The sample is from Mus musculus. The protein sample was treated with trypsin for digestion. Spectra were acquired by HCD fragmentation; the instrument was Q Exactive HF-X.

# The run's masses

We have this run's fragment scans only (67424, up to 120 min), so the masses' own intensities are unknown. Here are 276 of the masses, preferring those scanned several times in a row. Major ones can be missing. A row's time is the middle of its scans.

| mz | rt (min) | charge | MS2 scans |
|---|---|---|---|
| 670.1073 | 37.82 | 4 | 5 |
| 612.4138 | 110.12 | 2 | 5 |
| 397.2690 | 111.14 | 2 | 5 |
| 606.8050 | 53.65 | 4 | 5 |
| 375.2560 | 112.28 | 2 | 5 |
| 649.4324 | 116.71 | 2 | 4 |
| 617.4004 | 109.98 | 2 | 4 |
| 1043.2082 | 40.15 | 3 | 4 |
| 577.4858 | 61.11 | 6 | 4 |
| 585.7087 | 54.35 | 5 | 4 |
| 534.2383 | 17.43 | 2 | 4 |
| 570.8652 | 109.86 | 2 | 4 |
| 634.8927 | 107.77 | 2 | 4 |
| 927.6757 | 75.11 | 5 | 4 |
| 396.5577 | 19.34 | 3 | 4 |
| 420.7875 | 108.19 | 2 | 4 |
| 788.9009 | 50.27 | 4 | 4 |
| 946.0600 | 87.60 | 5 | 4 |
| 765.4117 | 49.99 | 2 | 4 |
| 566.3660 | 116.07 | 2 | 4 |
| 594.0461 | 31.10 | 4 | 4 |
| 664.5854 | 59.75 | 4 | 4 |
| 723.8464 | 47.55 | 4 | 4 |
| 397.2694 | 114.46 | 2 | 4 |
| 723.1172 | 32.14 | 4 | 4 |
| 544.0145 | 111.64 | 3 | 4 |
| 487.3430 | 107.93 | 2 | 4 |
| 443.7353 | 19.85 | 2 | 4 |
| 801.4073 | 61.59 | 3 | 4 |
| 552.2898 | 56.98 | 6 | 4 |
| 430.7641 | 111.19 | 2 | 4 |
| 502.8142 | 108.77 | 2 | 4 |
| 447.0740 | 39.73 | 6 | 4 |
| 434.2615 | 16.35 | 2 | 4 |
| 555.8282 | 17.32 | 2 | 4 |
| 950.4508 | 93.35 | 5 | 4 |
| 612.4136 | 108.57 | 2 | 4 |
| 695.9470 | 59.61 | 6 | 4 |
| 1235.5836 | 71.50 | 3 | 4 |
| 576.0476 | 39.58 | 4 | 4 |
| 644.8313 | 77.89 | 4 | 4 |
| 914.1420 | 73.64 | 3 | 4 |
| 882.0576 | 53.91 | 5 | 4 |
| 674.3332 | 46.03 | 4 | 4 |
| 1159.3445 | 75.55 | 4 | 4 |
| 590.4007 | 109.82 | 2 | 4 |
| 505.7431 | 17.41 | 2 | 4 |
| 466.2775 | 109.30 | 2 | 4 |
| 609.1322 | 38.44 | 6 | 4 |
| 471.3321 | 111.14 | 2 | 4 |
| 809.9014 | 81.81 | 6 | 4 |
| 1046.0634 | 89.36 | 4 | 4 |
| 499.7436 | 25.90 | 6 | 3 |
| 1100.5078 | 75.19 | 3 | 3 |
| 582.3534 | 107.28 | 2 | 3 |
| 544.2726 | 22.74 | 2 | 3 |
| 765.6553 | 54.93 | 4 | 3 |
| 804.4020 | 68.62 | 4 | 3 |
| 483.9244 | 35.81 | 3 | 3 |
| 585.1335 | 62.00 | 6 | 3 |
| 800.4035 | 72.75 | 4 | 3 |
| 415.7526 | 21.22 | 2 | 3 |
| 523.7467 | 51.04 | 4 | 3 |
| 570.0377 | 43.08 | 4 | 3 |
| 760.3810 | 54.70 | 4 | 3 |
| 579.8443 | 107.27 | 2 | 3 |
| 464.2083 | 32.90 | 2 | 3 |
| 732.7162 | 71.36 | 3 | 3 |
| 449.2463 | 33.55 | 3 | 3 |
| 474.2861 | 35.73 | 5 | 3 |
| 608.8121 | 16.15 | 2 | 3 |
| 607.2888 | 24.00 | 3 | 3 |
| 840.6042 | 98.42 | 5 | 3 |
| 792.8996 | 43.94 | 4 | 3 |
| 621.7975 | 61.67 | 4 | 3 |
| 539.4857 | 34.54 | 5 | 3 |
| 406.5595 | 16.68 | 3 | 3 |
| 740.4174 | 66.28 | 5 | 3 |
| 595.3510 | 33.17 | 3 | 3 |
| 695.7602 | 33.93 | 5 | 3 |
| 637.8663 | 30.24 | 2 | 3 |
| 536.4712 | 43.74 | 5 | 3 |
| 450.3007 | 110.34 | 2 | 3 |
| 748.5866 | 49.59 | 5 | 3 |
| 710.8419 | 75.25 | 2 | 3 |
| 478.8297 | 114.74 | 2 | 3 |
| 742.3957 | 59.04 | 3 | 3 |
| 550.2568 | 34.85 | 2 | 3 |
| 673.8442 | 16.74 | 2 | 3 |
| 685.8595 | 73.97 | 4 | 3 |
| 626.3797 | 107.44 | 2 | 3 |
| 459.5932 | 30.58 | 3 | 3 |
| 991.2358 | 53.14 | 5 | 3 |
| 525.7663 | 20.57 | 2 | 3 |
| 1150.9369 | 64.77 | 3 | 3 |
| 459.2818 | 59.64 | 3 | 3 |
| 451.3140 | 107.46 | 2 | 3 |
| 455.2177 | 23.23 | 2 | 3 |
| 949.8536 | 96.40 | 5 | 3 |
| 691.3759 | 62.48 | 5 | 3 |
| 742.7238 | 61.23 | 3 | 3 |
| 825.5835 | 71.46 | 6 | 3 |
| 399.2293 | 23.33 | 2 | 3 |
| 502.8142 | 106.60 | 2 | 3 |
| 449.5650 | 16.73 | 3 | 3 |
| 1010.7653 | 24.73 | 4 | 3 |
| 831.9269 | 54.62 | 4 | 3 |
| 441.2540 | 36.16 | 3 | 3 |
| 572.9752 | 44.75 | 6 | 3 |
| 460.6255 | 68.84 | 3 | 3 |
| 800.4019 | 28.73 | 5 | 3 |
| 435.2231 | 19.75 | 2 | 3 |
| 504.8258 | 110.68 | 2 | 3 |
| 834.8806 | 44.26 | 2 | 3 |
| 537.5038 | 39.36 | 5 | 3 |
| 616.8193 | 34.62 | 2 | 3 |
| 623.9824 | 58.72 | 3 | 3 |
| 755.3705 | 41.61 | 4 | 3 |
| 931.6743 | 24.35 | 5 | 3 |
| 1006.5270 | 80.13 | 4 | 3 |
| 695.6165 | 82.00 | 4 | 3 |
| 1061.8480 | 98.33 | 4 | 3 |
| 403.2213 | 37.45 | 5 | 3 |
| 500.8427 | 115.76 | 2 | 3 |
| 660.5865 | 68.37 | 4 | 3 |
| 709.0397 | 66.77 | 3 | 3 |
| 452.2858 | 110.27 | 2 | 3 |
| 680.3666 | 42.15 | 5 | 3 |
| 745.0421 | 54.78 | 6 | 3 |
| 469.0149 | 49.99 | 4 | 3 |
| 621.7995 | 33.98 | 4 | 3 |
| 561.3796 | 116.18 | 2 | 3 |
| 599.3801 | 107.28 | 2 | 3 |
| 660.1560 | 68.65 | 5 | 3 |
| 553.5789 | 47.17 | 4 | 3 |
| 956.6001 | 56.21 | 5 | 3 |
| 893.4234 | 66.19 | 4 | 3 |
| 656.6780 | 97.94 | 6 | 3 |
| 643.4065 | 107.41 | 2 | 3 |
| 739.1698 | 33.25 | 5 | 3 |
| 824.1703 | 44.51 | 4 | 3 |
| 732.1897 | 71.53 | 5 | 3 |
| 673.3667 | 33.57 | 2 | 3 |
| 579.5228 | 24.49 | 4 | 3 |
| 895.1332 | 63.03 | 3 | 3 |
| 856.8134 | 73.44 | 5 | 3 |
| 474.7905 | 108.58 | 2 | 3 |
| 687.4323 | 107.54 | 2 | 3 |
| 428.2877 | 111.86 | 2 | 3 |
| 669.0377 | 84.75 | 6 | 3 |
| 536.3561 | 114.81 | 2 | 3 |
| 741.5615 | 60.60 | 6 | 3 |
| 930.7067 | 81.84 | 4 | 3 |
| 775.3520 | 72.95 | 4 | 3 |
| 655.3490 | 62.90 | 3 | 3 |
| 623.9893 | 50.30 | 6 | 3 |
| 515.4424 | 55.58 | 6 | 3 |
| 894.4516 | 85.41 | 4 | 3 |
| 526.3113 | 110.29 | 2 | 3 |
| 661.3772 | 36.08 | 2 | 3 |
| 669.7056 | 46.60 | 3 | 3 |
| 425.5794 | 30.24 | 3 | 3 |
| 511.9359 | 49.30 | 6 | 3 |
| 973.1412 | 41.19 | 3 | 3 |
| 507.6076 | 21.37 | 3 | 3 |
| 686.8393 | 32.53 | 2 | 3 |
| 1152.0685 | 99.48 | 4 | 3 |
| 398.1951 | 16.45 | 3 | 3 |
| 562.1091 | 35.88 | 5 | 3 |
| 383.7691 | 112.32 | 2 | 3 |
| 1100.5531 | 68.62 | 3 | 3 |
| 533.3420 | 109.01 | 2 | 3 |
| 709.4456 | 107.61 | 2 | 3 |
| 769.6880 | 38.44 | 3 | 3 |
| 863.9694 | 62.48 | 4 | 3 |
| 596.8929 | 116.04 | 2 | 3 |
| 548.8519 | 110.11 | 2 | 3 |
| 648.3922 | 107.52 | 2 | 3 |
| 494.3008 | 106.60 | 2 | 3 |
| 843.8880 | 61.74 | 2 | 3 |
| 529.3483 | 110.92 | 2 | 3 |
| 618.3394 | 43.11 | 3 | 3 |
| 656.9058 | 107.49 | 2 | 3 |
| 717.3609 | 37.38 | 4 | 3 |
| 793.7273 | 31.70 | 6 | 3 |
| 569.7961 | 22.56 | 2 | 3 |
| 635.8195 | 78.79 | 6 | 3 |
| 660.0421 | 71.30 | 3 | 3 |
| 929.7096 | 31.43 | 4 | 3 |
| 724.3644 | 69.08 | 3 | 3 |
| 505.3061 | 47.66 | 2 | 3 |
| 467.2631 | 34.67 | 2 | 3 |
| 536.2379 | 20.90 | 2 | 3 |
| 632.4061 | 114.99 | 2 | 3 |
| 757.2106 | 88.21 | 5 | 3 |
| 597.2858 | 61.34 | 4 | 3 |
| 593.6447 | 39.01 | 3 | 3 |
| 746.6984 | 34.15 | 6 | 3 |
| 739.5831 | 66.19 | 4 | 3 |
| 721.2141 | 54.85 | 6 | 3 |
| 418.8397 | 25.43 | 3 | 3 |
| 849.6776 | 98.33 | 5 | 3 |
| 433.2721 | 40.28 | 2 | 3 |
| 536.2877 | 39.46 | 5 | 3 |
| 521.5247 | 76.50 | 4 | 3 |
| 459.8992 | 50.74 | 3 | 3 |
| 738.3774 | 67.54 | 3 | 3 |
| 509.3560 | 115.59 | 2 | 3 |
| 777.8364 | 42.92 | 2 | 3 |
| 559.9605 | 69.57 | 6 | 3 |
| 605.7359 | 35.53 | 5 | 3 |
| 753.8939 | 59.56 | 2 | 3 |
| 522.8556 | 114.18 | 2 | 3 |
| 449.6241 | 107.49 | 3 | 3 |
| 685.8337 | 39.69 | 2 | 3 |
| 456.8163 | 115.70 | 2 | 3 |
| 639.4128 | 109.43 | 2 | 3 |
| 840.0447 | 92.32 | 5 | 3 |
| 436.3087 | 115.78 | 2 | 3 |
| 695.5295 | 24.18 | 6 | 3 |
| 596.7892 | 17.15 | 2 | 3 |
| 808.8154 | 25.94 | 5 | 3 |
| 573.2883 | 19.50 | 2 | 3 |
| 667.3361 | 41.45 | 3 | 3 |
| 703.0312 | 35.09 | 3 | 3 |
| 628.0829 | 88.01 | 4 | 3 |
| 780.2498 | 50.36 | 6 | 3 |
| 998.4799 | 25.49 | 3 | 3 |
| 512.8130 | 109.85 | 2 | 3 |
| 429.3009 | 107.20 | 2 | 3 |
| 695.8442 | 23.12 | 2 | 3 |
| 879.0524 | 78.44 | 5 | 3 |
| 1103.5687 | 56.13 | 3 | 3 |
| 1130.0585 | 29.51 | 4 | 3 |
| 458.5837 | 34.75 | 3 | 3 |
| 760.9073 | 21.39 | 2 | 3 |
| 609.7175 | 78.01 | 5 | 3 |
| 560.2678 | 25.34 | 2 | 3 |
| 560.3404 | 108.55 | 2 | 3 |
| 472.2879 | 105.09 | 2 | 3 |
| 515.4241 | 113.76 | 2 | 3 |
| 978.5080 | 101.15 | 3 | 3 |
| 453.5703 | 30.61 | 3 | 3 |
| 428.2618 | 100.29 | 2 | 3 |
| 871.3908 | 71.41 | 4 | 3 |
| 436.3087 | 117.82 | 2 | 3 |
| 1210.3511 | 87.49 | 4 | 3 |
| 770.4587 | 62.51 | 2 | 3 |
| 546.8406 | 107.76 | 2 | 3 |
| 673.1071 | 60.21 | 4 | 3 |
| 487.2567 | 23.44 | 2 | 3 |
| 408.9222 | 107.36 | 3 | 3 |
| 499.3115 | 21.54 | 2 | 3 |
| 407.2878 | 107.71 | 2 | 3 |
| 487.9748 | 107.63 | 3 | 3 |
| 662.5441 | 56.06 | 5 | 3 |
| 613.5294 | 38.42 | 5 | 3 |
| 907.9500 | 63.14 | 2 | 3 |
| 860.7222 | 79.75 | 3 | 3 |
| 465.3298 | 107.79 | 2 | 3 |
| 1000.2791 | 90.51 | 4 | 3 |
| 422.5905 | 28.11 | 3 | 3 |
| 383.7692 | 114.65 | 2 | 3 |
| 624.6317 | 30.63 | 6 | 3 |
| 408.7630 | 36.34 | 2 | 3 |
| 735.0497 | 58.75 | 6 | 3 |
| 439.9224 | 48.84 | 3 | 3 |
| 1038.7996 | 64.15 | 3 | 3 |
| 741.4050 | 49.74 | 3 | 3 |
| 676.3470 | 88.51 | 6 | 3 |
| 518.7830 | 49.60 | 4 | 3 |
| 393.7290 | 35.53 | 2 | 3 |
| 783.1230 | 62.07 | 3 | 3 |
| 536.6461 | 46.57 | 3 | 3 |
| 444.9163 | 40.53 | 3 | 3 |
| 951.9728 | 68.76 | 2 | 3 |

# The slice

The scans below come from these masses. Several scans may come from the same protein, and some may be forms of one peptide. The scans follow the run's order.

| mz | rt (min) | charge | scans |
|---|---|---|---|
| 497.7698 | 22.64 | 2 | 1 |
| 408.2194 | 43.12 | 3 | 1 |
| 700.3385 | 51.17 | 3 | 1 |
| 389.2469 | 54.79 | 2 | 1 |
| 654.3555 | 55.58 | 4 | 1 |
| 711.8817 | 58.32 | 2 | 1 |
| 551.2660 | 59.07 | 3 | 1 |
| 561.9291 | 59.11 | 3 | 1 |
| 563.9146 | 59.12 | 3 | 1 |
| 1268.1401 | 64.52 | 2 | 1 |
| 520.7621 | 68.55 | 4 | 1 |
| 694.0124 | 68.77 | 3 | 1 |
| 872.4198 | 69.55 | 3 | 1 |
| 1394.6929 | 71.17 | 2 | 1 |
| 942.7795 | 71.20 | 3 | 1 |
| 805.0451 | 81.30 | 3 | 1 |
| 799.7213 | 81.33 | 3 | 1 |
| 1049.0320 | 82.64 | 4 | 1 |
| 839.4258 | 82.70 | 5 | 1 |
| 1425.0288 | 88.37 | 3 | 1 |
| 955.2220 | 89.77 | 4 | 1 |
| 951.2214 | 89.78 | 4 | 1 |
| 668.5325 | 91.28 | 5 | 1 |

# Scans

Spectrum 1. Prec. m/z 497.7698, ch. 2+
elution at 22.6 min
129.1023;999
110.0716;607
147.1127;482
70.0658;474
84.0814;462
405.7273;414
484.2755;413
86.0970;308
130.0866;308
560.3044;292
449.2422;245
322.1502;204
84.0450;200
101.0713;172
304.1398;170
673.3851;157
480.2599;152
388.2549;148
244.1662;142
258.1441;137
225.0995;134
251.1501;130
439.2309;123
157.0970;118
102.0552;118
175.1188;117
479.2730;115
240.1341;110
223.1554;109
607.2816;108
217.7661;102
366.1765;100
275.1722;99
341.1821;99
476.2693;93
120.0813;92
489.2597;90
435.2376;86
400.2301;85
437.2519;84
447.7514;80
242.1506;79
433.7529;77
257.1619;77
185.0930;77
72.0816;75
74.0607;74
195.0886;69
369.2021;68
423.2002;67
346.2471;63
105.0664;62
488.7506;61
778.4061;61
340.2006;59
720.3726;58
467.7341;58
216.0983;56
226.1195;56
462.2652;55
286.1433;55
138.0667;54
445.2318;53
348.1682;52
Assignments: y1-H2O = 129.10; immonium H = 110.07; y1 = 147.11; immonium P = 70.07; immonium K-NH3 = 84.08; y7 2+ = 405.73; immonium L/I = 86.10; y1-NH3 = 130.09; y5 = 560.30; y8 2+ = 449.24; b3 = 322.15; immonium Q-NH3 = 84.05; immonium Q = 101.07; b6 2+ = 304.14; y6 = 673.39; y3 = 388.25; y2-NH3 = 258.14; int. SH = 225.10; int. HI = 251.15; a2 = 157.10; int. HI-CO = 223.16; b6 = 607.28; y2 = 275.17; prec-NH3 2+ = 489.26; b4 = 435.24; int. LQ = 242.15; y2-H2O = 257.16; b2 = 185.09; int. HIGD = 423.20; b7 = 720.37
Match: PSHIGDLQK
Confidence: 99%
Competing matches: none in contention
Protein: FMR1-interacting protein NUFIP2 (Nufip2, Q5F2E7)

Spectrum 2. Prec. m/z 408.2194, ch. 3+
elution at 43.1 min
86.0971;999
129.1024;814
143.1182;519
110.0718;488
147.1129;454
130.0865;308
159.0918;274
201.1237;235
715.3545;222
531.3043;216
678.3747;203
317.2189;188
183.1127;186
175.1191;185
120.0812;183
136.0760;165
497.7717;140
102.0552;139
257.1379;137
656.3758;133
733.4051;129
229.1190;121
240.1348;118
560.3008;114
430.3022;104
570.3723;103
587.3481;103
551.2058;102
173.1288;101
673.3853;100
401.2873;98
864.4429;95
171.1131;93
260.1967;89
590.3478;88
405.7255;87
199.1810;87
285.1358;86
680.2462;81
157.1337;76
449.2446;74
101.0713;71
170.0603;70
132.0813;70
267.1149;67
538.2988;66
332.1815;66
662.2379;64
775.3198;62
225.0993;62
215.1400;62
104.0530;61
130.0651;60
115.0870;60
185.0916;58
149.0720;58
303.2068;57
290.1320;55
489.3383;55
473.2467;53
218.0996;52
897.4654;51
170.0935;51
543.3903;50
Relative to scan 1, this peptide measures about 228.11 Da heavier. Shared peaks include scan 1's y1, y5, y6, y7 2+ and y8 2+.
Assignments: immonium L/I = 86.10; y1-H2O = 129.10; immonium H = 110.07; y1 = 147.11; y1-NH3 = 130.09; a2 = 201.12; y9 2+ = 497.77; b2 = 229.12; y5 = 560.30; y6 = 673.39; y7 2+ = 405.73; y8 2+ = 449.24; immonium Q = 101.07; b6 2+ = 332.18; y8 = 897.47
Match: LDPSHIGDLQK
Confidence: 98%
Competing matches: none in contention
Protein: FMR1-interacting protein NUFIP2 (Nufip2, Q5F2E7)

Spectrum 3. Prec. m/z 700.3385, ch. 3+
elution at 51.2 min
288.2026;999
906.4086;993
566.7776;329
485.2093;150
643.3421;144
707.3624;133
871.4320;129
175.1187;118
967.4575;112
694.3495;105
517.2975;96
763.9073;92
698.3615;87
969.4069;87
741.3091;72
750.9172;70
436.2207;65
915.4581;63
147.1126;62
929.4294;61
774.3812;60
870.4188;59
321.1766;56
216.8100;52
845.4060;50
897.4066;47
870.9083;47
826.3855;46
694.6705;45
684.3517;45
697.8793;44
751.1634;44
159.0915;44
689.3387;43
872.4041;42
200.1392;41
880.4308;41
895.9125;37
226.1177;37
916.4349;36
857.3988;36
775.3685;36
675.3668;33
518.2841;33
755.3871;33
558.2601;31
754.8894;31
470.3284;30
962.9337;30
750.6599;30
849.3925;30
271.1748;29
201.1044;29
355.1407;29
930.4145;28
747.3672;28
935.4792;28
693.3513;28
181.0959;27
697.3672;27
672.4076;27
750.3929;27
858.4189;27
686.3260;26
Assignments: y2 = 288.20; b15 2+ = 906.41; b9 2+ = 566.78; y1 = 175.12; y8 = 967.46; y6 = 694.35; b15-H2O 2+ = 897.41; y14 2+ = 826.39; prec-NH3 3+ = 694.67; immonium W = 159.09; y7 = 880.43; b13 2+ = 775.37; b9-NH3 2+ = 558.26; y2-NH3 = 271.17; b6 = 747.37
Match: YQRGLERNDSWGSFDLR
Confidence: 99%
Competing matches: none in contention
Protein: FMR1-interacting protein NUFIP2 (Nufip2, Q5F2E7)

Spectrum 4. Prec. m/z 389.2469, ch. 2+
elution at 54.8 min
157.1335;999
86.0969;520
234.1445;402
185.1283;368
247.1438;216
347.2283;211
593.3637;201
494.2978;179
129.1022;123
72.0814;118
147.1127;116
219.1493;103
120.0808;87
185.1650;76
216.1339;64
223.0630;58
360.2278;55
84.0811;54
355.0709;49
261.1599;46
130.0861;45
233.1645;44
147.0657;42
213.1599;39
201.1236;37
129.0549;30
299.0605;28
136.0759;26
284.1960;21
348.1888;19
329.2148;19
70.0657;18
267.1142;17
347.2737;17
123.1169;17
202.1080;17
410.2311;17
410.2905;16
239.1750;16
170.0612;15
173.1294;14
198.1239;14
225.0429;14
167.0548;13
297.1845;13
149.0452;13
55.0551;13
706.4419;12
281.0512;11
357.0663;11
Assignments: a2 = 157.13; immonium L/I = 86.10; y2 = 234.14; b2 = 185.13; int. VF = 247.14; y3 = 347.23; y5 = 593.36; y4 = 494.30; y1-H2O = 129.10; immonium V = 72.08; y1 = 147.11; int. VF-CO = 219.15; immonium F = 120.08; int. LV-CO = 185.17; y2-H2O = 216.13; int. LVF = 360.23; immonium K-NH3 = 84.08; int. FL = 261.16; y1-NH3 = 130.09; int. FL-CO = 233.16; int. LV = 213.16; int. LS = 201.12; b3 = 284.20; int. FLS = 348.19; y3-H2O = 329.21; int. LS-CO = 173.13; y5 2+ = 297.18; y6 = 706.44
Match: ALVFLSK
Confidence: 99%
Competing matches: none in contention
Protein: FMR1-interacting protein NUFIP2 (Nufip2, Q5F2E7)

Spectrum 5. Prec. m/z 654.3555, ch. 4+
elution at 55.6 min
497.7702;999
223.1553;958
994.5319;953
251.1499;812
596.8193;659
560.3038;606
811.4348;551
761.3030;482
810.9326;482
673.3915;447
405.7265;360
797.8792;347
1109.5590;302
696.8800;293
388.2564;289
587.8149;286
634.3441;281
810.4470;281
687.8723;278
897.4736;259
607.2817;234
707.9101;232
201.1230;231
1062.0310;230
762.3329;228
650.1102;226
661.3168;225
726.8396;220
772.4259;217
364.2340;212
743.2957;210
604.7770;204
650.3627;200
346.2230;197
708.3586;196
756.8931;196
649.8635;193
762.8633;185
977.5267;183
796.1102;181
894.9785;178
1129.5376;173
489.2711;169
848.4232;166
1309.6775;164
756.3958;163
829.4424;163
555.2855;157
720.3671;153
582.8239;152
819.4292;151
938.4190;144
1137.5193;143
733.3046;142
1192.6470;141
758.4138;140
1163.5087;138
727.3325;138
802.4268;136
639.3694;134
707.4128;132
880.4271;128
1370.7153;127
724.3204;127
Against scan 2, the neutral mass is about 1391.76 Da heavier. The peaks in common include scan 2's y5, y6, y7 2+, y8 and y9 2+.
Assignments: y9 2+ = 497.77; a2 = 223.16; y9 = 994.53; b2 = 251.15; b12 2+ = 596.82; y5 = 560.30; b16 2+ isotope = 811.43; b16 2+ = 810.93; y6 = 673.39; y7 2+ = 405.73; y10 = 1109.56; b14 2+ = 696.88; y3 = 388.26; b12-H2O 2+ = 587.81; y7 = 810.45; b14-H2O 2+ = 687.87; y8 = 897.47; int. PSHIGD = 607.28; int. LS = 201.12; y21 2+ = 1062.03; b3 = 364.23; b3-H2O = 346.22; y21 3+ = 708.36; b9 2+ = 489.27; y12 = 1309.68; y10 2+ = 555.29; y16 2+ = 819.43; b16-NH3 2+ = 802.43
Match: HILKPGTTESGALSLDPSHIGDLQK
Confidence: 90%
Competing matches: none in contention
Protein: FMR1-interacting protein NUFIP2 (Nufip2, Q5F2E7)

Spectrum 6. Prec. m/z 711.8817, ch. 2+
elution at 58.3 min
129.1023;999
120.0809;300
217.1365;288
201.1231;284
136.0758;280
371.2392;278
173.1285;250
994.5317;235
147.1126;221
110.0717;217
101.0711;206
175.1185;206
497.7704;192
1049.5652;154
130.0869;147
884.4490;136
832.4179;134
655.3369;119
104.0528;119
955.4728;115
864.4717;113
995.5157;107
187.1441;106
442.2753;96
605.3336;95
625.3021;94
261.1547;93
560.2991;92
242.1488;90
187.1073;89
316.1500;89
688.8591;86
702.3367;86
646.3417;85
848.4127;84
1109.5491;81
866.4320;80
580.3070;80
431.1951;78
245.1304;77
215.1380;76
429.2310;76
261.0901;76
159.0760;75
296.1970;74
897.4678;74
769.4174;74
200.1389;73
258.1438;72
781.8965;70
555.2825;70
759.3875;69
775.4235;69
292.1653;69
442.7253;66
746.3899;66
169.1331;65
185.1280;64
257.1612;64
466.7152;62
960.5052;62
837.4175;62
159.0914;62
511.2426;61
Compared with scan 2, the neutral mass is about 200.11 Da heavier. Shared peaks include that scan's y1, y5, y8 and y9 2+. Shifted by that mass: that scan's b2 to 429.23 (b4 here).
Assignments: y1-H2O = 129.10; b2 = 201.12; a2 = 173.13; y9 = 994.53; y1 = 147.11; immonium H = 110.07; immonium Q = 101.07; y9 2+ = 497.77; y1-NH3 = 130.09; y12 2+ = 655.34; y5 = 560.30; int. SLD = 316.15; y12-H2O 2+ = 646.34; y10 = 1109.55; b4 = 429.23; b3-H2O = 296.20; y8 = 897.47; y2-NH3 = 258.14; y10 2+ = 555.28; y2-H2O = 257.16
Match: LSLDPSHIGDLQK
Confidence: 99%
Competing matches: none in contention
Protein: FMR1-interacting protein NUFIP2 (Nufip2, Q5F2E7)

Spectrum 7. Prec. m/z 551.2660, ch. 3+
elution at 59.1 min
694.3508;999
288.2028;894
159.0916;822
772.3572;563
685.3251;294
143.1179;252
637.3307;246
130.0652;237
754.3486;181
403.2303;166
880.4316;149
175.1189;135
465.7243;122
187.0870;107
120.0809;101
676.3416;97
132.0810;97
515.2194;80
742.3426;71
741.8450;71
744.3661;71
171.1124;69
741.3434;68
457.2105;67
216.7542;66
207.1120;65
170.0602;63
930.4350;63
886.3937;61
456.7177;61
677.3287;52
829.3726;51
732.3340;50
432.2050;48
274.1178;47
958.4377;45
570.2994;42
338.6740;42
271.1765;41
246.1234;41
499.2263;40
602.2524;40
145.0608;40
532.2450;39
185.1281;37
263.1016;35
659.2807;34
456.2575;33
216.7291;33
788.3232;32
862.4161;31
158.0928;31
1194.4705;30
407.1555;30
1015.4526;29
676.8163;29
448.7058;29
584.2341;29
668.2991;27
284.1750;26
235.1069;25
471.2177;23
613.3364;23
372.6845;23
Against scan 3, the neutral mass is about 447.22 Da lighter. Recurring here: that scan's y1, y2, y6 and y7.
Assignments: y6 = 694.35; y2 = 288.20; immonium W = 159.09; b7 = 772.36; b6 = 685.33; a2 = 143.12; y5 = 637.33; b7-H2O = 754.35; y3 = 403.23; y7 = 880.43; y1 = 175.12; immonium F = 120.08; y6-H2O = 676.34; int. ERND = 515.22; y12 2+ 2nd isotope = 742.34; y12 2+ isotope = 741.85; a7 = 744.37; b2 = 171.11; y12 2+ = 741.34; int. SF-CO = 207.11; y6-NH3 = 677.33; y12-H2O 2+ = 732.33; y7-NH3 2+ = 432.21; int. SW = 274.12; b8 = 958.44; b5 = 570.30; y6-H2O 2+ = 338.67; y2-NH3 = 271.18; int. SW-CO = 246.12; b9-H2O 2+ = 499.23; int. GS = 145.06; int. FD = 263.10; b4 = 456.26; y7-H2O = 862.42; y1-NH3 = 158.09; int. GSFD = 407.16; b9 = 1015.45; y11 2+ = 676.82; b6-NH3 = 668.30; int. SF = 235.11
Match: GLERNDSWGSFDLR
Confidence: 99%
Competing matches: none in contention
Protein: FMR1-interacting protein NUFIP2 (Nufip2, Q5F2E7)

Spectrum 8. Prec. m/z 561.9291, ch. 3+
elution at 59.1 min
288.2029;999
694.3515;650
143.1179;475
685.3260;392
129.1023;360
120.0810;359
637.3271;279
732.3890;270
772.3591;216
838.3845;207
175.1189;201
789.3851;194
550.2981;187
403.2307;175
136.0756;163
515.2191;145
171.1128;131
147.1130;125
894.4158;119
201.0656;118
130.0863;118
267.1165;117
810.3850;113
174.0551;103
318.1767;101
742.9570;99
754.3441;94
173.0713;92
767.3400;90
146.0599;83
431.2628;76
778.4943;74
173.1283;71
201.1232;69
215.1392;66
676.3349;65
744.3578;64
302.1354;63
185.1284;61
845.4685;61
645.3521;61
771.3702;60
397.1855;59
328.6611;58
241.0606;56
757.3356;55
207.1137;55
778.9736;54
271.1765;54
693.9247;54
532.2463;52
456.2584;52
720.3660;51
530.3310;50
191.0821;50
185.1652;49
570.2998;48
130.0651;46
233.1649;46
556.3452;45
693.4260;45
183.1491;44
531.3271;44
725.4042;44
Against scan 7, this peptide measures about 31.99 Da heavier. Recurring here: that scan's b5, b6, b7, y1, y2, y3, y5 and y6. Shifted by that mass, divided by the ion's charge: that scan's y12 2+ to 757.34.
Assignments: y2 = 288.20; y6 = 694.35; a2 = 143.12; b6 = 685.33; immonium F = 120.08; y5 = 637.33; b7 = 772.36; y1 = 175.12; y4 = 550.30; y3 = 403.23; b9-H2O 2+ = 515.22; b2 = 171.11; y7-H2O = 894.42; b7-H2O = 754.34; y6-H2O = 676.33; y12 2+ = 757.34; y2-NH3 = 271.18; b4 = 456.26; b5 = 570.30
Match: GLERNDSW[Dioxidation]GSFDLR
Confidence: 90%
Competing matches: none in contention
Protein: FMR1-interacting protein NUFIP2 (Nufip2, Q5F2E7)

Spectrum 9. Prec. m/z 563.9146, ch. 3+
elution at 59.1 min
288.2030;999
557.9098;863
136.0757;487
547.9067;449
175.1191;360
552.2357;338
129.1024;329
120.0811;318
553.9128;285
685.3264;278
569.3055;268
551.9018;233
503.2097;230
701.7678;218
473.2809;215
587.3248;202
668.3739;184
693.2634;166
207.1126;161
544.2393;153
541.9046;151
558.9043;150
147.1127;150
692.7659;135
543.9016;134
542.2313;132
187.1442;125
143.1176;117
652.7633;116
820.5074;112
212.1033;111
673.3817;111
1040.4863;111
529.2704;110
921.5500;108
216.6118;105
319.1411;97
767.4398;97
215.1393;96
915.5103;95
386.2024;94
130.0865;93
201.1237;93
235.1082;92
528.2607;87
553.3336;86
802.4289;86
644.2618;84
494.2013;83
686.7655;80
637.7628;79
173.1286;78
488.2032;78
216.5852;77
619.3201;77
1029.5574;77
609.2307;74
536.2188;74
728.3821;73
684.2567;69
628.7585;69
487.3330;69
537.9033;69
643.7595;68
Assignments: no ion series assigned
Match: no reliable match

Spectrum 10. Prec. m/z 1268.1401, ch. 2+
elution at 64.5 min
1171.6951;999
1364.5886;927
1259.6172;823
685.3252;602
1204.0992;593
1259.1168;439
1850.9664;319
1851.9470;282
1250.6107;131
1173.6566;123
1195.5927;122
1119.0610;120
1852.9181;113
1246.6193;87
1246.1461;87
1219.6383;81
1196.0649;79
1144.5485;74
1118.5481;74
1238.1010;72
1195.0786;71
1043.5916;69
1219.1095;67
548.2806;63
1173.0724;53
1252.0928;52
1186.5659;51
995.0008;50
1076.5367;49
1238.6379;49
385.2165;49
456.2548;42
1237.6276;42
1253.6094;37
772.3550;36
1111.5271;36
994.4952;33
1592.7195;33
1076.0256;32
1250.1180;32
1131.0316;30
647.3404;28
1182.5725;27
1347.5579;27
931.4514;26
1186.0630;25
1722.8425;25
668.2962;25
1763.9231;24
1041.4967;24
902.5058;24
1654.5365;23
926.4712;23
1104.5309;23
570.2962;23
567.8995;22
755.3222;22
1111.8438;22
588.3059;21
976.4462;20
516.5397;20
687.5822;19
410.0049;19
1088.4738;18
Compared with scan 7, this peptide measures about 883.49 Da heavier. The peaks in common include scan 7's b4, b5, b6 and b7. Shifted by that mass, divided by the ion's charge: that scan's y2 to 1171.70 (y10 here), y7 to 1763.92 (y15 here), y11 2+ to 1118.55 (y19 2+ here).
Assignments: y10 = 1171.70; b12 = 1364.59; prec-NH3 2+ = 1259.62; b6 = 685.33; prec-H2O 2+ = 1259.12; y16 = 1850.97; b20 2+ = 1144.55; y19 2+ = 1118.55; b21 2+ = 1195.08; y4 = 548.28; b21-NH3 2+ = 1186.57; b18 2+ isotope = 995.00; b19 2+ isotope = 1076.54; y3 = 385.22; b4 = 456.25; b7 = 772.36; b18 2+ = 994.50; b19 2+ = 1076.03; y5 = 647.34; b12-NH3 = 1347.56; b21-H2O 2+ = 1186.06; b6-NH3 = 668.30; y15 = 1763.92; y8 = 902.51; b5 = 570.30; b7-NH3 = 755.32
Match: GLERNDSWGSFDLRAAIVYHTK
Confidence: 99%
Competing matches: none in contention
Protein: FMR1-interacting protein NUFIP2 (Nufip2, Q5F2E7)

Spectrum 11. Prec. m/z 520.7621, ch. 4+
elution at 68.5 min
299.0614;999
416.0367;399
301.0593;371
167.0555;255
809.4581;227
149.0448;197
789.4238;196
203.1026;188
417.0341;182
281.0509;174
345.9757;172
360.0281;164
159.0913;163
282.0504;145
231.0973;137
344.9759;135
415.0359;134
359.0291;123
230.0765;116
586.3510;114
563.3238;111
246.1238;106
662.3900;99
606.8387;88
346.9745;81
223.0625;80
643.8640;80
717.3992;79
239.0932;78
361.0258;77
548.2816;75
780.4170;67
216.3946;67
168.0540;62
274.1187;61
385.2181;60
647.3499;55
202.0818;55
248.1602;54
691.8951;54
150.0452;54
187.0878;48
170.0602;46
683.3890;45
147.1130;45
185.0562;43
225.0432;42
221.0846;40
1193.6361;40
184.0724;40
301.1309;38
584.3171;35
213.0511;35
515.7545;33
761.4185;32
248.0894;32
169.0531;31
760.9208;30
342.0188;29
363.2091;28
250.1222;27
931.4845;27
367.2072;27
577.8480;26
Compared with scan 10, the neutral mass is about 455.25 Da lighter. The peaks in common include that scan's y3, y4 and y5. Shifted by that mass: that scan's b6 to 230.08 (b2 here).
Assignments: y14 2+ = 789.42; immonium W = 159.09; b2 = 230.08; y10 2+ = 586.35; y11 2+ = 643.86; y12 2+ = 717.40; y4 = 548.28; y14-H2O 2+ = 780.42; y3 = 385.22; y5 = 647.35; a2 = 202.08; y2 = 248.16; y1 = 147.11; b2-NH3 = 213.05; y13 2+ isotope = 761.42; y13 2+ = 760.92; y3-H2O = 367.21
Match: NDSWGSFDLRAAIVYHTK
Confidence: 99%
Competing matches: none in contention
Protein: FMR1-interacting protein NUFIP2 (Nufip2, Q5F2E7)

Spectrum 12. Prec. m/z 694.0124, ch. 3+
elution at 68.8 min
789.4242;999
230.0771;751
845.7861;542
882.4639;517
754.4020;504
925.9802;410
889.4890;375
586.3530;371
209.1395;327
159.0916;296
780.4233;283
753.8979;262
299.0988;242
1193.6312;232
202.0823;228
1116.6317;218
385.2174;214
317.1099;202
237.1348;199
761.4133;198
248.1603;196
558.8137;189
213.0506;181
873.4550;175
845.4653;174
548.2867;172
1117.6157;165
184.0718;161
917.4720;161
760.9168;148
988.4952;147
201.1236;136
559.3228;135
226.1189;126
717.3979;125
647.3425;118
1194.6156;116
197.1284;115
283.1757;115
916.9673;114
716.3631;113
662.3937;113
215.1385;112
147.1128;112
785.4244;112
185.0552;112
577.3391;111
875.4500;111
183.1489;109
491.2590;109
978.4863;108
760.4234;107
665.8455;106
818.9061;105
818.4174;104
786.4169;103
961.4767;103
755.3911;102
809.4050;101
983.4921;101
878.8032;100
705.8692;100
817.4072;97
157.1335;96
Same neutral mass as scan 11, in a different charge state and at about the same time. Recurring here: scan 11's y1, y2, y3, y4, y10 2+, y12 2+, y13 2+ and y14 2+.
Assignments: y14 2+ = 789.42; b2 = 230.08; y15 2+ = 882.46; y16 2+ = 925.98; y10 2+ = 586.35; immonium W = 159.09; y14-H2O 2+ = 780.42; b3-H2O = 299.10; a2 = 202.08; y3 = 385.22; b3 = 317.11; y13 2+ isotope = 761.41; y2 = 248.16; b2-NH3 = 213.05; y15-H2O 2+ = 873.46; y4 = 548.29; y16-NH3 2+ = 917.47; y13 2+ = 760.92; y12 2+ = 717.40; y16-H2O 2+ = 916.97; y1 = 147.11; y10-H2O 2+ = 577.34; y17 2+ = 983.49
Match: NDSWGSFDLRAAIVYHTK
Confidence: 99%
Competing matches: none in contention
Protein: FMR1-interacting protein NUFIP2 (Nufip2, Q5F2E7)

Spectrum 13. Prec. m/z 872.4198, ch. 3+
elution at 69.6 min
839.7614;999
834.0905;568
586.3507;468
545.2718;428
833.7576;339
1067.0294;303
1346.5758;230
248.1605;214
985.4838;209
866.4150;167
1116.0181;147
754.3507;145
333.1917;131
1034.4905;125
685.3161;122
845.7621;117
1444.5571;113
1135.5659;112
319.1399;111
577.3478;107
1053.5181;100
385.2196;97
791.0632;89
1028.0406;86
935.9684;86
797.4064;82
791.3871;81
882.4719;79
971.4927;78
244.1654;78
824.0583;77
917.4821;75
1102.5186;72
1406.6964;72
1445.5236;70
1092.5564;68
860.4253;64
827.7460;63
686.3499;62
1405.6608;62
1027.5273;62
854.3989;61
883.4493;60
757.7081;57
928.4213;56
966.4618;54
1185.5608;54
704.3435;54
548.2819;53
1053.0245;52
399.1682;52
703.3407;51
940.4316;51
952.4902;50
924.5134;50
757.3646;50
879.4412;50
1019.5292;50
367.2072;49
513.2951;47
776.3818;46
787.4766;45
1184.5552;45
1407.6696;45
Compared with scan 10, this peptide measures about 79.97 Da heavier. The peaks in common include that scan's b6, y3 and y4. Moved by the same mass, divided by the ion's charge: scan 10's b12 to 1444.56, b18 2+ to 1034.49, b19 2+ to 1116.02, b20 2+ to 1184.56.
Assignments: prec-H3PO4 3+ = 839.76; y10 2+ = 586.35; b19-H3PO4 2+ = 1067.03; b12-H3PO4 = 1346.58; y2 = 248.16; b18-H3PO4 2+ = 985.48; prec-H2O 3+ = 866.42; b19 2+ = 1116.02; b7-H3PO4 = 754.35; b18 2+ = 1034.49; b6 = 685.32; b12 = 1444.56; b20-H3PO4 2+ = 1135.57; y10-H2O 2+ = 577.35; y3 = 385.22; b17-H3PO4 2+ = 935.97; y15 2+ = 882.47; b16 2+ = 928.42; y4 = 548.28; b8-H3PO4 = 940.43; y3-H2O = 367.21; b20 2+ = 1184.56
Match: GLERNDS[Phospho]WGSFDLRAAIVYHTK
Confidence: 85%
Competing matches: another sequence or form, probability 15%
Protein: FMR1-interacting protein NUFIP2 (Nufip2, Q5F2E7)

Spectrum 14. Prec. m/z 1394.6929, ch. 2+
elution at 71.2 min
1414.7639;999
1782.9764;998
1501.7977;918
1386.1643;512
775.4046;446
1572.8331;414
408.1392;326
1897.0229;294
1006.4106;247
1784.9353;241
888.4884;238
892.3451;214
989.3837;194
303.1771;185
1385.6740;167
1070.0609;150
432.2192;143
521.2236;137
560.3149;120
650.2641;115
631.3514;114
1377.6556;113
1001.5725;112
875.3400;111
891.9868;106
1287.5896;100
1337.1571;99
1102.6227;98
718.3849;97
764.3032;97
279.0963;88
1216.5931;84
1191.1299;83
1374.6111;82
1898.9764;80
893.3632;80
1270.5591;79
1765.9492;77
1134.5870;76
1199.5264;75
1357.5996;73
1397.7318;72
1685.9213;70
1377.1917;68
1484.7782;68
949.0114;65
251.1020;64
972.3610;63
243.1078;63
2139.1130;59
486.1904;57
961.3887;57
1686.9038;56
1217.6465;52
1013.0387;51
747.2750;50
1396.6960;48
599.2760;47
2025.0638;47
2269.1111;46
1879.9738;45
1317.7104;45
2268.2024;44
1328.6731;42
Assignments: y13 = 1414.76; y17 = 1782.98; y14 = 1501.80; prec-NH3 2+ = 1386.16; y7 = 775.40; y15 = 1572.83; b3 = 408.14; y18 = 1897.02; b8 = 1006.41; y8 = 888.49; b8-NH3 = 989.38; y2 = 303.18; prec-H2O 2+ = 1385.67; y20 2+ = 1070.06; y3 = 432.22; b4 = 521.22; y4 = 560.31; b5 = 650.26; y5 = 631.35; y9 = 1001.57; b7-NH3 = 875.34; y17 2+ = 891.99; b11 = 1287.59; y10 = 1102.62; y6 = 718.38; b6 = 764.30; b2 = 279.10; y22 2+ = 1191.13; b12 = 1374.61; b11-NH3 = 1270.56; y17-NH3 = 1765.95; y21 2+ = 1134.59; b10-NH3 = 1199.53; b12-NH3 = 1357.60; y13-NH3 = 1397.73; y16 = 1685.92; y14-NH3 = 1484.78; y18 2+ = 949.01; a2 = 251.10; int. NQ = 243.11; y20 = 2139.11; int. ENQN = 486.19; y19 2+ = 1013.04; b6-NH3 = 747.28; y19 = 2025.06; y18-NH3 = 1879.97; y12 = 1317.71; y24-NH3 2+ = 1328.67
Match: DYEIENQNPLASPTNTLLGSAKEQR
Confidence: 99%
Competing matches: none in contention
Protein: FMR1-interacting protein NUFIP2 (Nufip2, Q5F2E7)

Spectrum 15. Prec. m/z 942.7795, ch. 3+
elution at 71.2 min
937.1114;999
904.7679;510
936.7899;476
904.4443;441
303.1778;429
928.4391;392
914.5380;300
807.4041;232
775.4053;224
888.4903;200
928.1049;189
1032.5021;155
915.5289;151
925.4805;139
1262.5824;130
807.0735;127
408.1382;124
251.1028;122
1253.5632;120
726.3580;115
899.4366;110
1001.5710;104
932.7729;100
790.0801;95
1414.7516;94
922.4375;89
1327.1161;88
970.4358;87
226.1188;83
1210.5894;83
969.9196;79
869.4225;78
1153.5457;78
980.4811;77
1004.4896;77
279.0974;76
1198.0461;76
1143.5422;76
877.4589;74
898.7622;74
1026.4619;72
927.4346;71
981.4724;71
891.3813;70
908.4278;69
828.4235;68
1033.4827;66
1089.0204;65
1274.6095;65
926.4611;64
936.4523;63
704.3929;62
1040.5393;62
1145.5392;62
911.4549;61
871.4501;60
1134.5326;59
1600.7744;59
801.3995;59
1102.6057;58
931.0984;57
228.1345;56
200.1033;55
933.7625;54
Assignments: prec-NH3 3+ = 937.11; prec-H2O 3+ = 936.79; y2 = 303.18; y7 = 775.41; y8 = 888.49; b23 2+ = 1262.58; b3 = 408.14; a2 = 251.10; b23-H2O 2+ = 1253.56; y9 = 1001.57; y13 = 1414.75; y21 2+ = 1153.55; b2 = 279.10; b22 2+ = 1198.05; y23 2+ = 1274.61; y8-NH3 = 871.45; y10 = 1102.61
Match: DYEIENQNPLASPTNTLLGSAKEQR + a calcium ion in place of two protons (+37.947 Da) (site open)
Confidence: 40%
Competing matches: another sequence or form, probability 60%
Protein: FMR1-interacting protein NUFIP2 (Nufip2, Q5F2E7), if the peptide is right

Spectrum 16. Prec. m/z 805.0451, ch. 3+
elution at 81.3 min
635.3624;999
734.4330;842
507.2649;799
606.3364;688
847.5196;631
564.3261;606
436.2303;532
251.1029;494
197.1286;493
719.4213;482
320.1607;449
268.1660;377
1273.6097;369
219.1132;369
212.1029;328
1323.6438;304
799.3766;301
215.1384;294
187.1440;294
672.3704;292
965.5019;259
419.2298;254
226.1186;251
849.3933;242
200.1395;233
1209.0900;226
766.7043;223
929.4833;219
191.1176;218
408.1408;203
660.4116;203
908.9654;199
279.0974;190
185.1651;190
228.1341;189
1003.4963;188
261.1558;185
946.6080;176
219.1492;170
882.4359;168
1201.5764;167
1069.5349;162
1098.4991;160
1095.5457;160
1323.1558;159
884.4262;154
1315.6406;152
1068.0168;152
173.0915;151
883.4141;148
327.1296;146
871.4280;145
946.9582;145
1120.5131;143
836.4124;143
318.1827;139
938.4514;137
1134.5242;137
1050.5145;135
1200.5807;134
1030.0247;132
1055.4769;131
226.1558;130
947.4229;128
Assignments: no ion series assigned
Match: unidentified

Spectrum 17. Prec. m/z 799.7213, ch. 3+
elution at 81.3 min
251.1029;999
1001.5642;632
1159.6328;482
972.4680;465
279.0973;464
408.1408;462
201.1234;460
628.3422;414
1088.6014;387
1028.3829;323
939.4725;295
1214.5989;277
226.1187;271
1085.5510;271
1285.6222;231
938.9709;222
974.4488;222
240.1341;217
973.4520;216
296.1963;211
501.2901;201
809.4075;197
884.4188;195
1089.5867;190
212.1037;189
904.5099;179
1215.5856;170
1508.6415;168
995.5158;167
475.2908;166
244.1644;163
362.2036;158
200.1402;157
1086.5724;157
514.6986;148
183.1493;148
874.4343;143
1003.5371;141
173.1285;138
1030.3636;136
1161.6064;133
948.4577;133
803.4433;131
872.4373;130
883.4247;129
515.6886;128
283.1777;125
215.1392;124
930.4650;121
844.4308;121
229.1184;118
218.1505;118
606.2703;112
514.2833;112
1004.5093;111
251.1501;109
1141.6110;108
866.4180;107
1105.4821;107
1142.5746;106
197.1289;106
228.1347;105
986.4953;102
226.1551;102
Against scan 14, this peptide measures about 391.23 Da lighter. Recurring here: that scan's b2 and b3. Shifted by that mass, divided by the ion's charge: scan 14's y21 2+ to 938.97 (y18 2+ here), y22 2+ to 995.52 (y19 2+ here).
Assignments: a2 = 251.10; y10 = 1001.56; y12 = 1159.63; b2 = 279.10; b3 = 408.14; y2-NH3 = 201.12; y11 = 1088.60; y18 2+ isotope = 939.47; y18 2+ = 938.97; y10 2+ = 501.29; int. NP = 212.10; y9 = 904.51; y19 2+ = 995.52; y5 = 475.29; y4 = 362.20; y2-H2O = 200.14; int. TL = 215.14; y18-NH3 2+ = 930.47; y2 = 218.15; int. TL-H2O = 197.13
Match: DYEIENQNPLASPTNTLLGSAK with a sodium ion in place of a proton (+21.982 Da) (unlocalised)
Confidence: 90%
Competing matches: none in contention
Protein: FMR1-interacting protein NUFIP2 (Nufip2, Q5F2E7)

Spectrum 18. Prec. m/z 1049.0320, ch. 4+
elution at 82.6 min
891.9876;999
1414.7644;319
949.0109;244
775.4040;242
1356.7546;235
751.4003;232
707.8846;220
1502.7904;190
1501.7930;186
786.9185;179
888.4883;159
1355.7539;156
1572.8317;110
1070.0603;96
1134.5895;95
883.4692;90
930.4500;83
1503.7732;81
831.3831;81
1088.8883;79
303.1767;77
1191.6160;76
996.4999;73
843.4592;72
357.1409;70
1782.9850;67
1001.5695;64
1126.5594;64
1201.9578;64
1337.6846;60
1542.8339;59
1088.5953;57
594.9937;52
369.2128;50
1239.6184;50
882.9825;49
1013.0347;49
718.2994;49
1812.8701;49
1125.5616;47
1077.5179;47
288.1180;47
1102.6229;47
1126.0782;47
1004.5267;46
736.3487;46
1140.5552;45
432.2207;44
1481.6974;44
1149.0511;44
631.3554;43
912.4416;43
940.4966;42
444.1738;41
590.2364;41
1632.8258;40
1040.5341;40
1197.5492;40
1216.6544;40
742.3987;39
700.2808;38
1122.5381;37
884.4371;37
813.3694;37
Compared with scan 14, the neutral mass is about 1404.73 Da heavier. Recurring here: that scan's y13, y14, y15, y17 2+, y18 2+, y19 2+, y20 2+ and y21 2+. Shifted by that mass: scan 14's b3 to 1812.87 (b17 here).
Assignments: y17 2+ = 891.99; y13 = 1414.76; y18 2+ = 949.01; y7 = 775.40; y14 2+ = 751.40; y13 2+ = 707.88; y14 isotope = 1502.79; y14 = 1501.79; y15 2+ = 786.92; y8 = 888.49; y15 = 1572.83; y20 2+ = 1070.06; y21 2+ = 1134.59; y17-NH3 2+ = 883.47; b10 = 930.45; b9 = 831.38; y2 = 303.18; y16 2+ = 843.46; b4-H2O = 357.14; y9 = 1001.57; y33 3+ = 1201.96; y17 3+ = 594.99; int. PLAS = 369.21; y17-H2O 2+ = 882.98; y19 2+ = 1013.03; b8 = 718.30; b17 = 1812.87; b11 = 1077.52; b3 = 288.12; y10 = 1102.62; y19-NH3 2+ = 1004.53; y3 = 432.22; b21 2+ = 1149.05; y5 = 631.36; b10-H2O = 912.44; y18-NH3 2+ = 940.50; b5-H2O = 444.17; b6 = 590.24; b22-NH3 2+ = 1197.55; y11 = 1216.65; y14-H2O 2+ = 742.40; b9-H2O = 813.37
Match: ADTSSQGALVFLSKDYEIENQNPLASPTNTLLGSAKEQR
Confidence: 99%
Competing matches: none in contention
Protein: FMR1-interacting protein NUFIP2 (Nufip2, Q5F2E7)

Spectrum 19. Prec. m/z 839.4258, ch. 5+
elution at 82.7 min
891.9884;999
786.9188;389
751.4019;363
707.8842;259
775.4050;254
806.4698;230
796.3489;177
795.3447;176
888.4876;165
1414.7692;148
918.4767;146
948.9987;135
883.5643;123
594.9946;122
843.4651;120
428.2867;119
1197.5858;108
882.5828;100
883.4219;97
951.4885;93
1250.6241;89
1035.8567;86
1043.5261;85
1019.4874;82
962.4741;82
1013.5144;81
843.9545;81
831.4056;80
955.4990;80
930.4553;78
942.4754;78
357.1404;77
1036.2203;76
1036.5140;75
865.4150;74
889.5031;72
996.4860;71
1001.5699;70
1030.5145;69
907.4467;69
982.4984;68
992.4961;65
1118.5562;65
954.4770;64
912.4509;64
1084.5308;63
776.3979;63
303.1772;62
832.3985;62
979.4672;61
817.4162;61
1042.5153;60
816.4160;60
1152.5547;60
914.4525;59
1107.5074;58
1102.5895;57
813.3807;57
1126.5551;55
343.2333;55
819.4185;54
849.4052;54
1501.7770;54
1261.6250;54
Same neutral mass as scan 18, at another charge and at about the same time. The peaks in common include scan 18's y9, y13, y13 2+, y14 2+, y15 2+, y16 2+, y17 2+ and y17 3+.
Assignments: y17 2+ = 891.99; y15 2+ = 786.92; y14 2+ = 751.40; y13 2+ = 707.88; y7 = 775.41; y8 = 888.49; y13 = 1414.77; y17 3+ = 594.99; y16 2+ = 843.47; b19-NH3 2+ = 1019.49; b10 = 930.46; b4-H2O = 357.14; y9 = 1001.57; b18-H2O 2+ = 954.48; b10-H2O = 912.45; y2 = 303.18; b9-H2O = 813.38
Match: ADTSSQGALVFLSKDYEIENQNPLASPTNTLLGSAKEQR
Confidence: 90%
Competing matches: none in contention
Protein: FMR1-interacting protein NUFIP2 (Nufip2, Q5F2E7)

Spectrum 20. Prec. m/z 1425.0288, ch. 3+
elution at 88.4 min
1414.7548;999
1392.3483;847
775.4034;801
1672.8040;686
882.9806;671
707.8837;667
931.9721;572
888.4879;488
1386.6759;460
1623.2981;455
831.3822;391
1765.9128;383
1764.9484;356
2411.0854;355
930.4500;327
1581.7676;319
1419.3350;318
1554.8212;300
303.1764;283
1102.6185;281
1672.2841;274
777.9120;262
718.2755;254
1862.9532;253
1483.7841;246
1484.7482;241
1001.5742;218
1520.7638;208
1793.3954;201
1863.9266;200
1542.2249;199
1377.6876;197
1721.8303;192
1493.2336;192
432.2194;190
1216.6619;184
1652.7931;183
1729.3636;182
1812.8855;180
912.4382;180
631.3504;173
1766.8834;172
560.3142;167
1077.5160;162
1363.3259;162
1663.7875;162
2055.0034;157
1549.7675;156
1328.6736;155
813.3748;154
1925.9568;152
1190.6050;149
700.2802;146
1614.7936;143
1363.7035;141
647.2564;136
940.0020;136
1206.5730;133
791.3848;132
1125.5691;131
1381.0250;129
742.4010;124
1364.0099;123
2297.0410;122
Relative to scan 18, this peptide measures about 79.97 Da heavier. Recurring here: scan 18's y5, y7, y8, y9, y10, y11, y13 and y13 2+. Shifted by that mass, divided by the ion's charge: scan 18's y14 to 1581.77, y14 2+ to 791.38, y15 to 1652.79, y17 2+ to 931.97.
Assignments: y13 = 1414.75; prec-H3PO4 3+ = 1392.35; y7 = 775.40; y17-H3PO4 2+ = 882.98; y13 2+ = 707.88; y17 2+ = 931.97; y8 = 888.49; b9 = 831.38; y17-H3PO4 = 1764.95; b10 = 930.45; y14 = 1581.77; prec-NH3 3+ = 1419.34; y15-H3PO4 = 1554.82; y2 = 303.18; y10 = 1102.62; y15-H3PO4 2+ = 777.91; y17 = 1862.95; y14-H3PO4 = 1483.78; y9 = 1001.57; b15 = 1520.76; y27 2+ = 1542.22; y30 2+ = 1721.83; y27-H3PO4 2+ = 1493.23; y3 = 432.22; y11 = 1216.66; y15 = 1652.79; b33-H3PO4 2+ = 1729.36; b17 = 1812.89; b10-H2O = 912.44; y5 = 631.35; y4 = 560.31; b11 = 1077.52; y29-NH3 2+ = 1663.79; b19 = 2055.00; y28-H3PO4 2+ = 1549.77; b9-H2O = 813.37; b18 = 1925.96; b12 = 1190.61; b8-H2O = 700.28; b7 = 647.26; y18-H3PO4 2+ = 940.00; y14 2+ = 791.38; y21-H3PO4 2+ = 1125.57; y14-H3PO4 2+ = 742.40
Match: ADTSSQGALVFLSKDYEIENQNPLAS[Phospho]PTNTLLGSAKEQR
Confidence: 99%
Competing matches: none in contention
Protein: FMR1-interacting protein NUFIP2 (Nufip2, Q5F2E7)

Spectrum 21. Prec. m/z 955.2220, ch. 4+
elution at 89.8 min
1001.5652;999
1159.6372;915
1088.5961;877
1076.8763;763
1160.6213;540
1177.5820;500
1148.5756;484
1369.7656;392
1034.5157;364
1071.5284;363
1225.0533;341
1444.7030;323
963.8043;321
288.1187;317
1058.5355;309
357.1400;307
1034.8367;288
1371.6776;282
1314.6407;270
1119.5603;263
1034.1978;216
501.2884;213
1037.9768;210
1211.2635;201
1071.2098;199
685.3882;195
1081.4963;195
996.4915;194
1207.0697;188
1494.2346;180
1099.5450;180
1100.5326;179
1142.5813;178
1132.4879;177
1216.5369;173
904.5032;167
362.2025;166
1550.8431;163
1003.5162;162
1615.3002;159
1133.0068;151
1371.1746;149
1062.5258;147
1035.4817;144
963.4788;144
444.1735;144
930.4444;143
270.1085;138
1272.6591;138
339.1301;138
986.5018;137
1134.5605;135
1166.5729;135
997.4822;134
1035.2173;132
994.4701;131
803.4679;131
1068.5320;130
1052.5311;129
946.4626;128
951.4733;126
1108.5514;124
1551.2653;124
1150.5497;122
Relative to scan 18, this peptide measures about 375.24 Da lighter. Recurring here: that scan's b3 and b10. Shifted by that mass, divided by the ion's charge: scan 18's y33 3+ to 1076.88 (y30 3+ here).
Assignments: y10 = 1001.57; y12 = 1159.64; y11 = 1088.60; y30 3+ = 1076.88; y33 3+ = 1177.58; y32 3+ = 1148.58; y14 = 1369.77; b22 2+ = 1225.05; y26 2+ = 1444.70; b3 = 288.12; b4-H2O = 357.14; y25 2+ isotope = 1371.68; y24 2+ = 1314.64; y31 3+ = 1119.56; y28 3+ = 1034.20; y10 2+ = 501.29; b19-H2O 2+ = 1037.98; y34 3+ = 1211.26; y14 2+ = 685.39; y27 3+ = 996.49; y22 2+ = 1207.07; y27 2+ = 1494.23; b22-NH3 2+ = 1216.54; y9 = 904.50; y4 = 362.20; y19 2+ = 1003.52; y25 2+ = 1371.17; b18 2+ = 963.48; b5-H2O = 444.17; b10 = 930.44; b3-H2O = 270.11; y8 = 803.47
Match: ADTSSQGALVFLSKDYEIENQNPLASPTNTLLGSAK with a potassium ion in place of a proton (+37.956 Da); the site is not settled
Confidence: 90%
Competing matches: none in contention
Protein: FMR1-interacting protein NUFIP2 (Nufip2, Q5F2E7)

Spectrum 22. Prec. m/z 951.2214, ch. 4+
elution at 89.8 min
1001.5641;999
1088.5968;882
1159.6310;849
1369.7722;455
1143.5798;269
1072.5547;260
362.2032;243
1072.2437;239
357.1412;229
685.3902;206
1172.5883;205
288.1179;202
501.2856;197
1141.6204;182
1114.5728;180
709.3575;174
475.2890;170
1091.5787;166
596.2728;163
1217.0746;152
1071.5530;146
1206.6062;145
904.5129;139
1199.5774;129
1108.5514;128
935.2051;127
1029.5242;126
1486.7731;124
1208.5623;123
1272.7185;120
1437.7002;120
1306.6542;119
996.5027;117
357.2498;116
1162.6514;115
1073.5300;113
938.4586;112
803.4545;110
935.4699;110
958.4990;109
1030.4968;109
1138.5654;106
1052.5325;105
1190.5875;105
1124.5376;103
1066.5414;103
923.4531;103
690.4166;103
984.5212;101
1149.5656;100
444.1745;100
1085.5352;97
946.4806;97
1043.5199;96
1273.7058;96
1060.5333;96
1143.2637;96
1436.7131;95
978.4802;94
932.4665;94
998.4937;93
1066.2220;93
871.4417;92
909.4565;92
Assignments: y10 = 1001.56; y11 = 1088.60; y12 = 1159.63; y14 = 1369.77; y4 = 362.20; b4-H2O = 357.14; y14 2+ = 685.39; b12-H2O = 1172.59; b3 = 288.12; y10 2+ = 501.29; y12-H2O = 1141.62; y5 = 475.29; b22 2+ = 1217.07; y30 3+ = 1071.55; y9 = 904.51; b22-NH3 2+ = 1208.56; y13 = 1272.72; y24 2+ = 1306.65; y8 = 803.45; y29 3+ = 1052.53; b5-H2O = 444.17; y32 3+ = 1143.26; y26 2+ = 1436.71; y24 3+ = 871.44
Match: ADTSSQGALVFLSKDYEIENQNPLASPTNTLLGSAK with a sodium ion in place of a proton (+21.982 Da); the site is not settled
Confidence: 40%
Competing matches: another sequence or form, probability 60%
Protein: FMR1-interacting protein NUFIP2 (Nufip2, Q5F2E7), if the peptide is right

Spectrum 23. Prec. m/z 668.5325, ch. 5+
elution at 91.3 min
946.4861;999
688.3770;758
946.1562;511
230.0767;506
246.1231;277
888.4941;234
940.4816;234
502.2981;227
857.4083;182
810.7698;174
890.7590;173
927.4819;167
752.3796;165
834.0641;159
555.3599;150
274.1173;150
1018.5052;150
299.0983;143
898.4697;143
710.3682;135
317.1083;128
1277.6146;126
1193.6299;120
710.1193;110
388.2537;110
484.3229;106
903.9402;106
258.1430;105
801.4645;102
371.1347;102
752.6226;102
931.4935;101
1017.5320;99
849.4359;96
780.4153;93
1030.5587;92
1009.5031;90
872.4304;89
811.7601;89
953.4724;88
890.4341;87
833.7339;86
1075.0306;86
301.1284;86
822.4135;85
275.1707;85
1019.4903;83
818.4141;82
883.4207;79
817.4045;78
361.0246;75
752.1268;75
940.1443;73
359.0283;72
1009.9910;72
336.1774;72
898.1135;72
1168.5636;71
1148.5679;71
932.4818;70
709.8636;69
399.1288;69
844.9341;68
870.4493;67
Assignments: y24 3+ isotope = 946.49; y5 = 688.38; y24 3+ = 946.16; b2 = 230.08; y7 = 888.49; y4 = 502.30; y20 3+ = 810.77; b3-H2O = 299.10; b3 = 317.11; y10 = 1277.61; y3 = 388.25; y14 2+ = 903.94; y2-NH3 = 258.14; y6 = 801.46; y8 = 1017.53; y15 2+ = 953.47; y13 2+ = 822.41; y2 = 275.17; y5-NH3 2+ = 336.18; y9 = 1148.57
Match: NDSWGSFDLRAAIVYHTKEMESIWNLQK
Confidence: 99%
Competing matches: none in contention
Protein: FMR1-interacting protein NUFIP2 (Nufip2, Q5F2E7)

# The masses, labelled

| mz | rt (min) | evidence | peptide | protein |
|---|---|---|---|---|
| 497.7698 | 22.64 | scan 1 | PSHIGDLQK | Nufip2 |
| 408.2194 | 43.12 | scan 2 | LDPSHIGDLQK | Nufip2 |
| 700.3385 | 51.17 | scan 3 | YQRGLERNDSWGSFDLR | Nufip2 |
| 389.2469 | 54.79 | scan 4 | ALVFLSK | Nufip2 |
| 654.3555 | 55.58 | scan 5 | HILKPGTTESGALSLDPSHIGDLQK | Nufip2 |
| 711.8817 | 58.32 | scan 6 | LSLDPSHIGDLQK | Nufip2 |
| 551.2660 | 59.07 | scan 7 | GLERNDSWGSFDLR | Nufip2 |
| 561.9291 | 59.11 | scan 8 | GLERNDSW[Dioxidation]GSFDLR | Nufip2 |
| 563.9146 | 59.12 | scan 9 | unknown | - |
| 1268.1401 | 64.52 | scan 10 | GLERNDSWGSFDLRAAIVYHTK | Nufip2 |
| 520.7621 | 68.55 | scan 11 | NDSWGSFDLRAAIVYHTK | Nufip2 |
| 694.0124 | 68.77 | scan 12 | NDSWGSFDLRAAIVYHTK | Nufip2 |
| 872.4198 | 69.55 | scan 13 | GLERNDS[Phospho]WGSFDLRAAIVYHTK | Nufip2 |
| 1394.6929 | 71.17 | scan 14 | DYEIENQNPLASPTNTLLGSAKEQR | Nufip2 |
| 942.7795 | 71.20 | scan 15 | DYEIENQNPLASPTNTLLGSAKEQR + a calcium ion in place of two protons (+37.947 Da) (site open) (only a guess) | Nufip2, if the peptide is right |
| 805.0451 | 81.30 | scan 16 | unknown | - |
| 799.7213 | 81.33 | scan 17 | DYEIENQNPLASPTNTLLGSAK and a sodium ion in place of a proton (+21.982 Da), position not fixed by the fragments | Nufip2 |
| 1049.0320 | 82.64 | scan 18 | ADTSSQGALVFLSKDYEIENQNPLASPTNTLLGSAKEQR | Nufip2 |
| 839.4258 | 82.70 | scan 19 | ADTSSQGALVFLSKDYEIENQNPLASPTNTLLGSAKEQR | Nufip2 |
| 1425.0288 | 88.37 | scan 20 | ADTSSQGALVFLSKDYEIENQNPLAS[Phospho]PTNTLLGSAKEQR | Nufip2 |
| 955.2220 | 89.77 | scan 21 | ADTSSQGALVFLSKDYEIENQNPLASPTNTLLGSAK with a potassium ion in place of a proton (+37.956 Da) (unlocalised) | Nufip2 |
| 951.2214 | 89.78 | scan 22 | ADTSSQGALVFLSKDYEIENQNPLASPTNTLLGSAK + a sodium ion in place of a proton (+21.982 Da) (site open) (only a guess) | Nufip2, if the peptide is right |
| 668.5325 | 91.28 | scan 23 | NDSWGSFDLRAAIVYHTKEMESIWNLQK | Nufip2 |

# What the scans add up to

- Scans 1, 2, 3, 4, 5, 6, 7, 8, 10, 11, 12, 13, 14, 17, 18, 19, 20, 21 and 23: 14 peptides of FMR1-interacting protein NUFIP2 (Nufip2, Q5F2E7). These scans cover residues 576-674 of its 692 residues. Scans 15 and 22 may belong here too.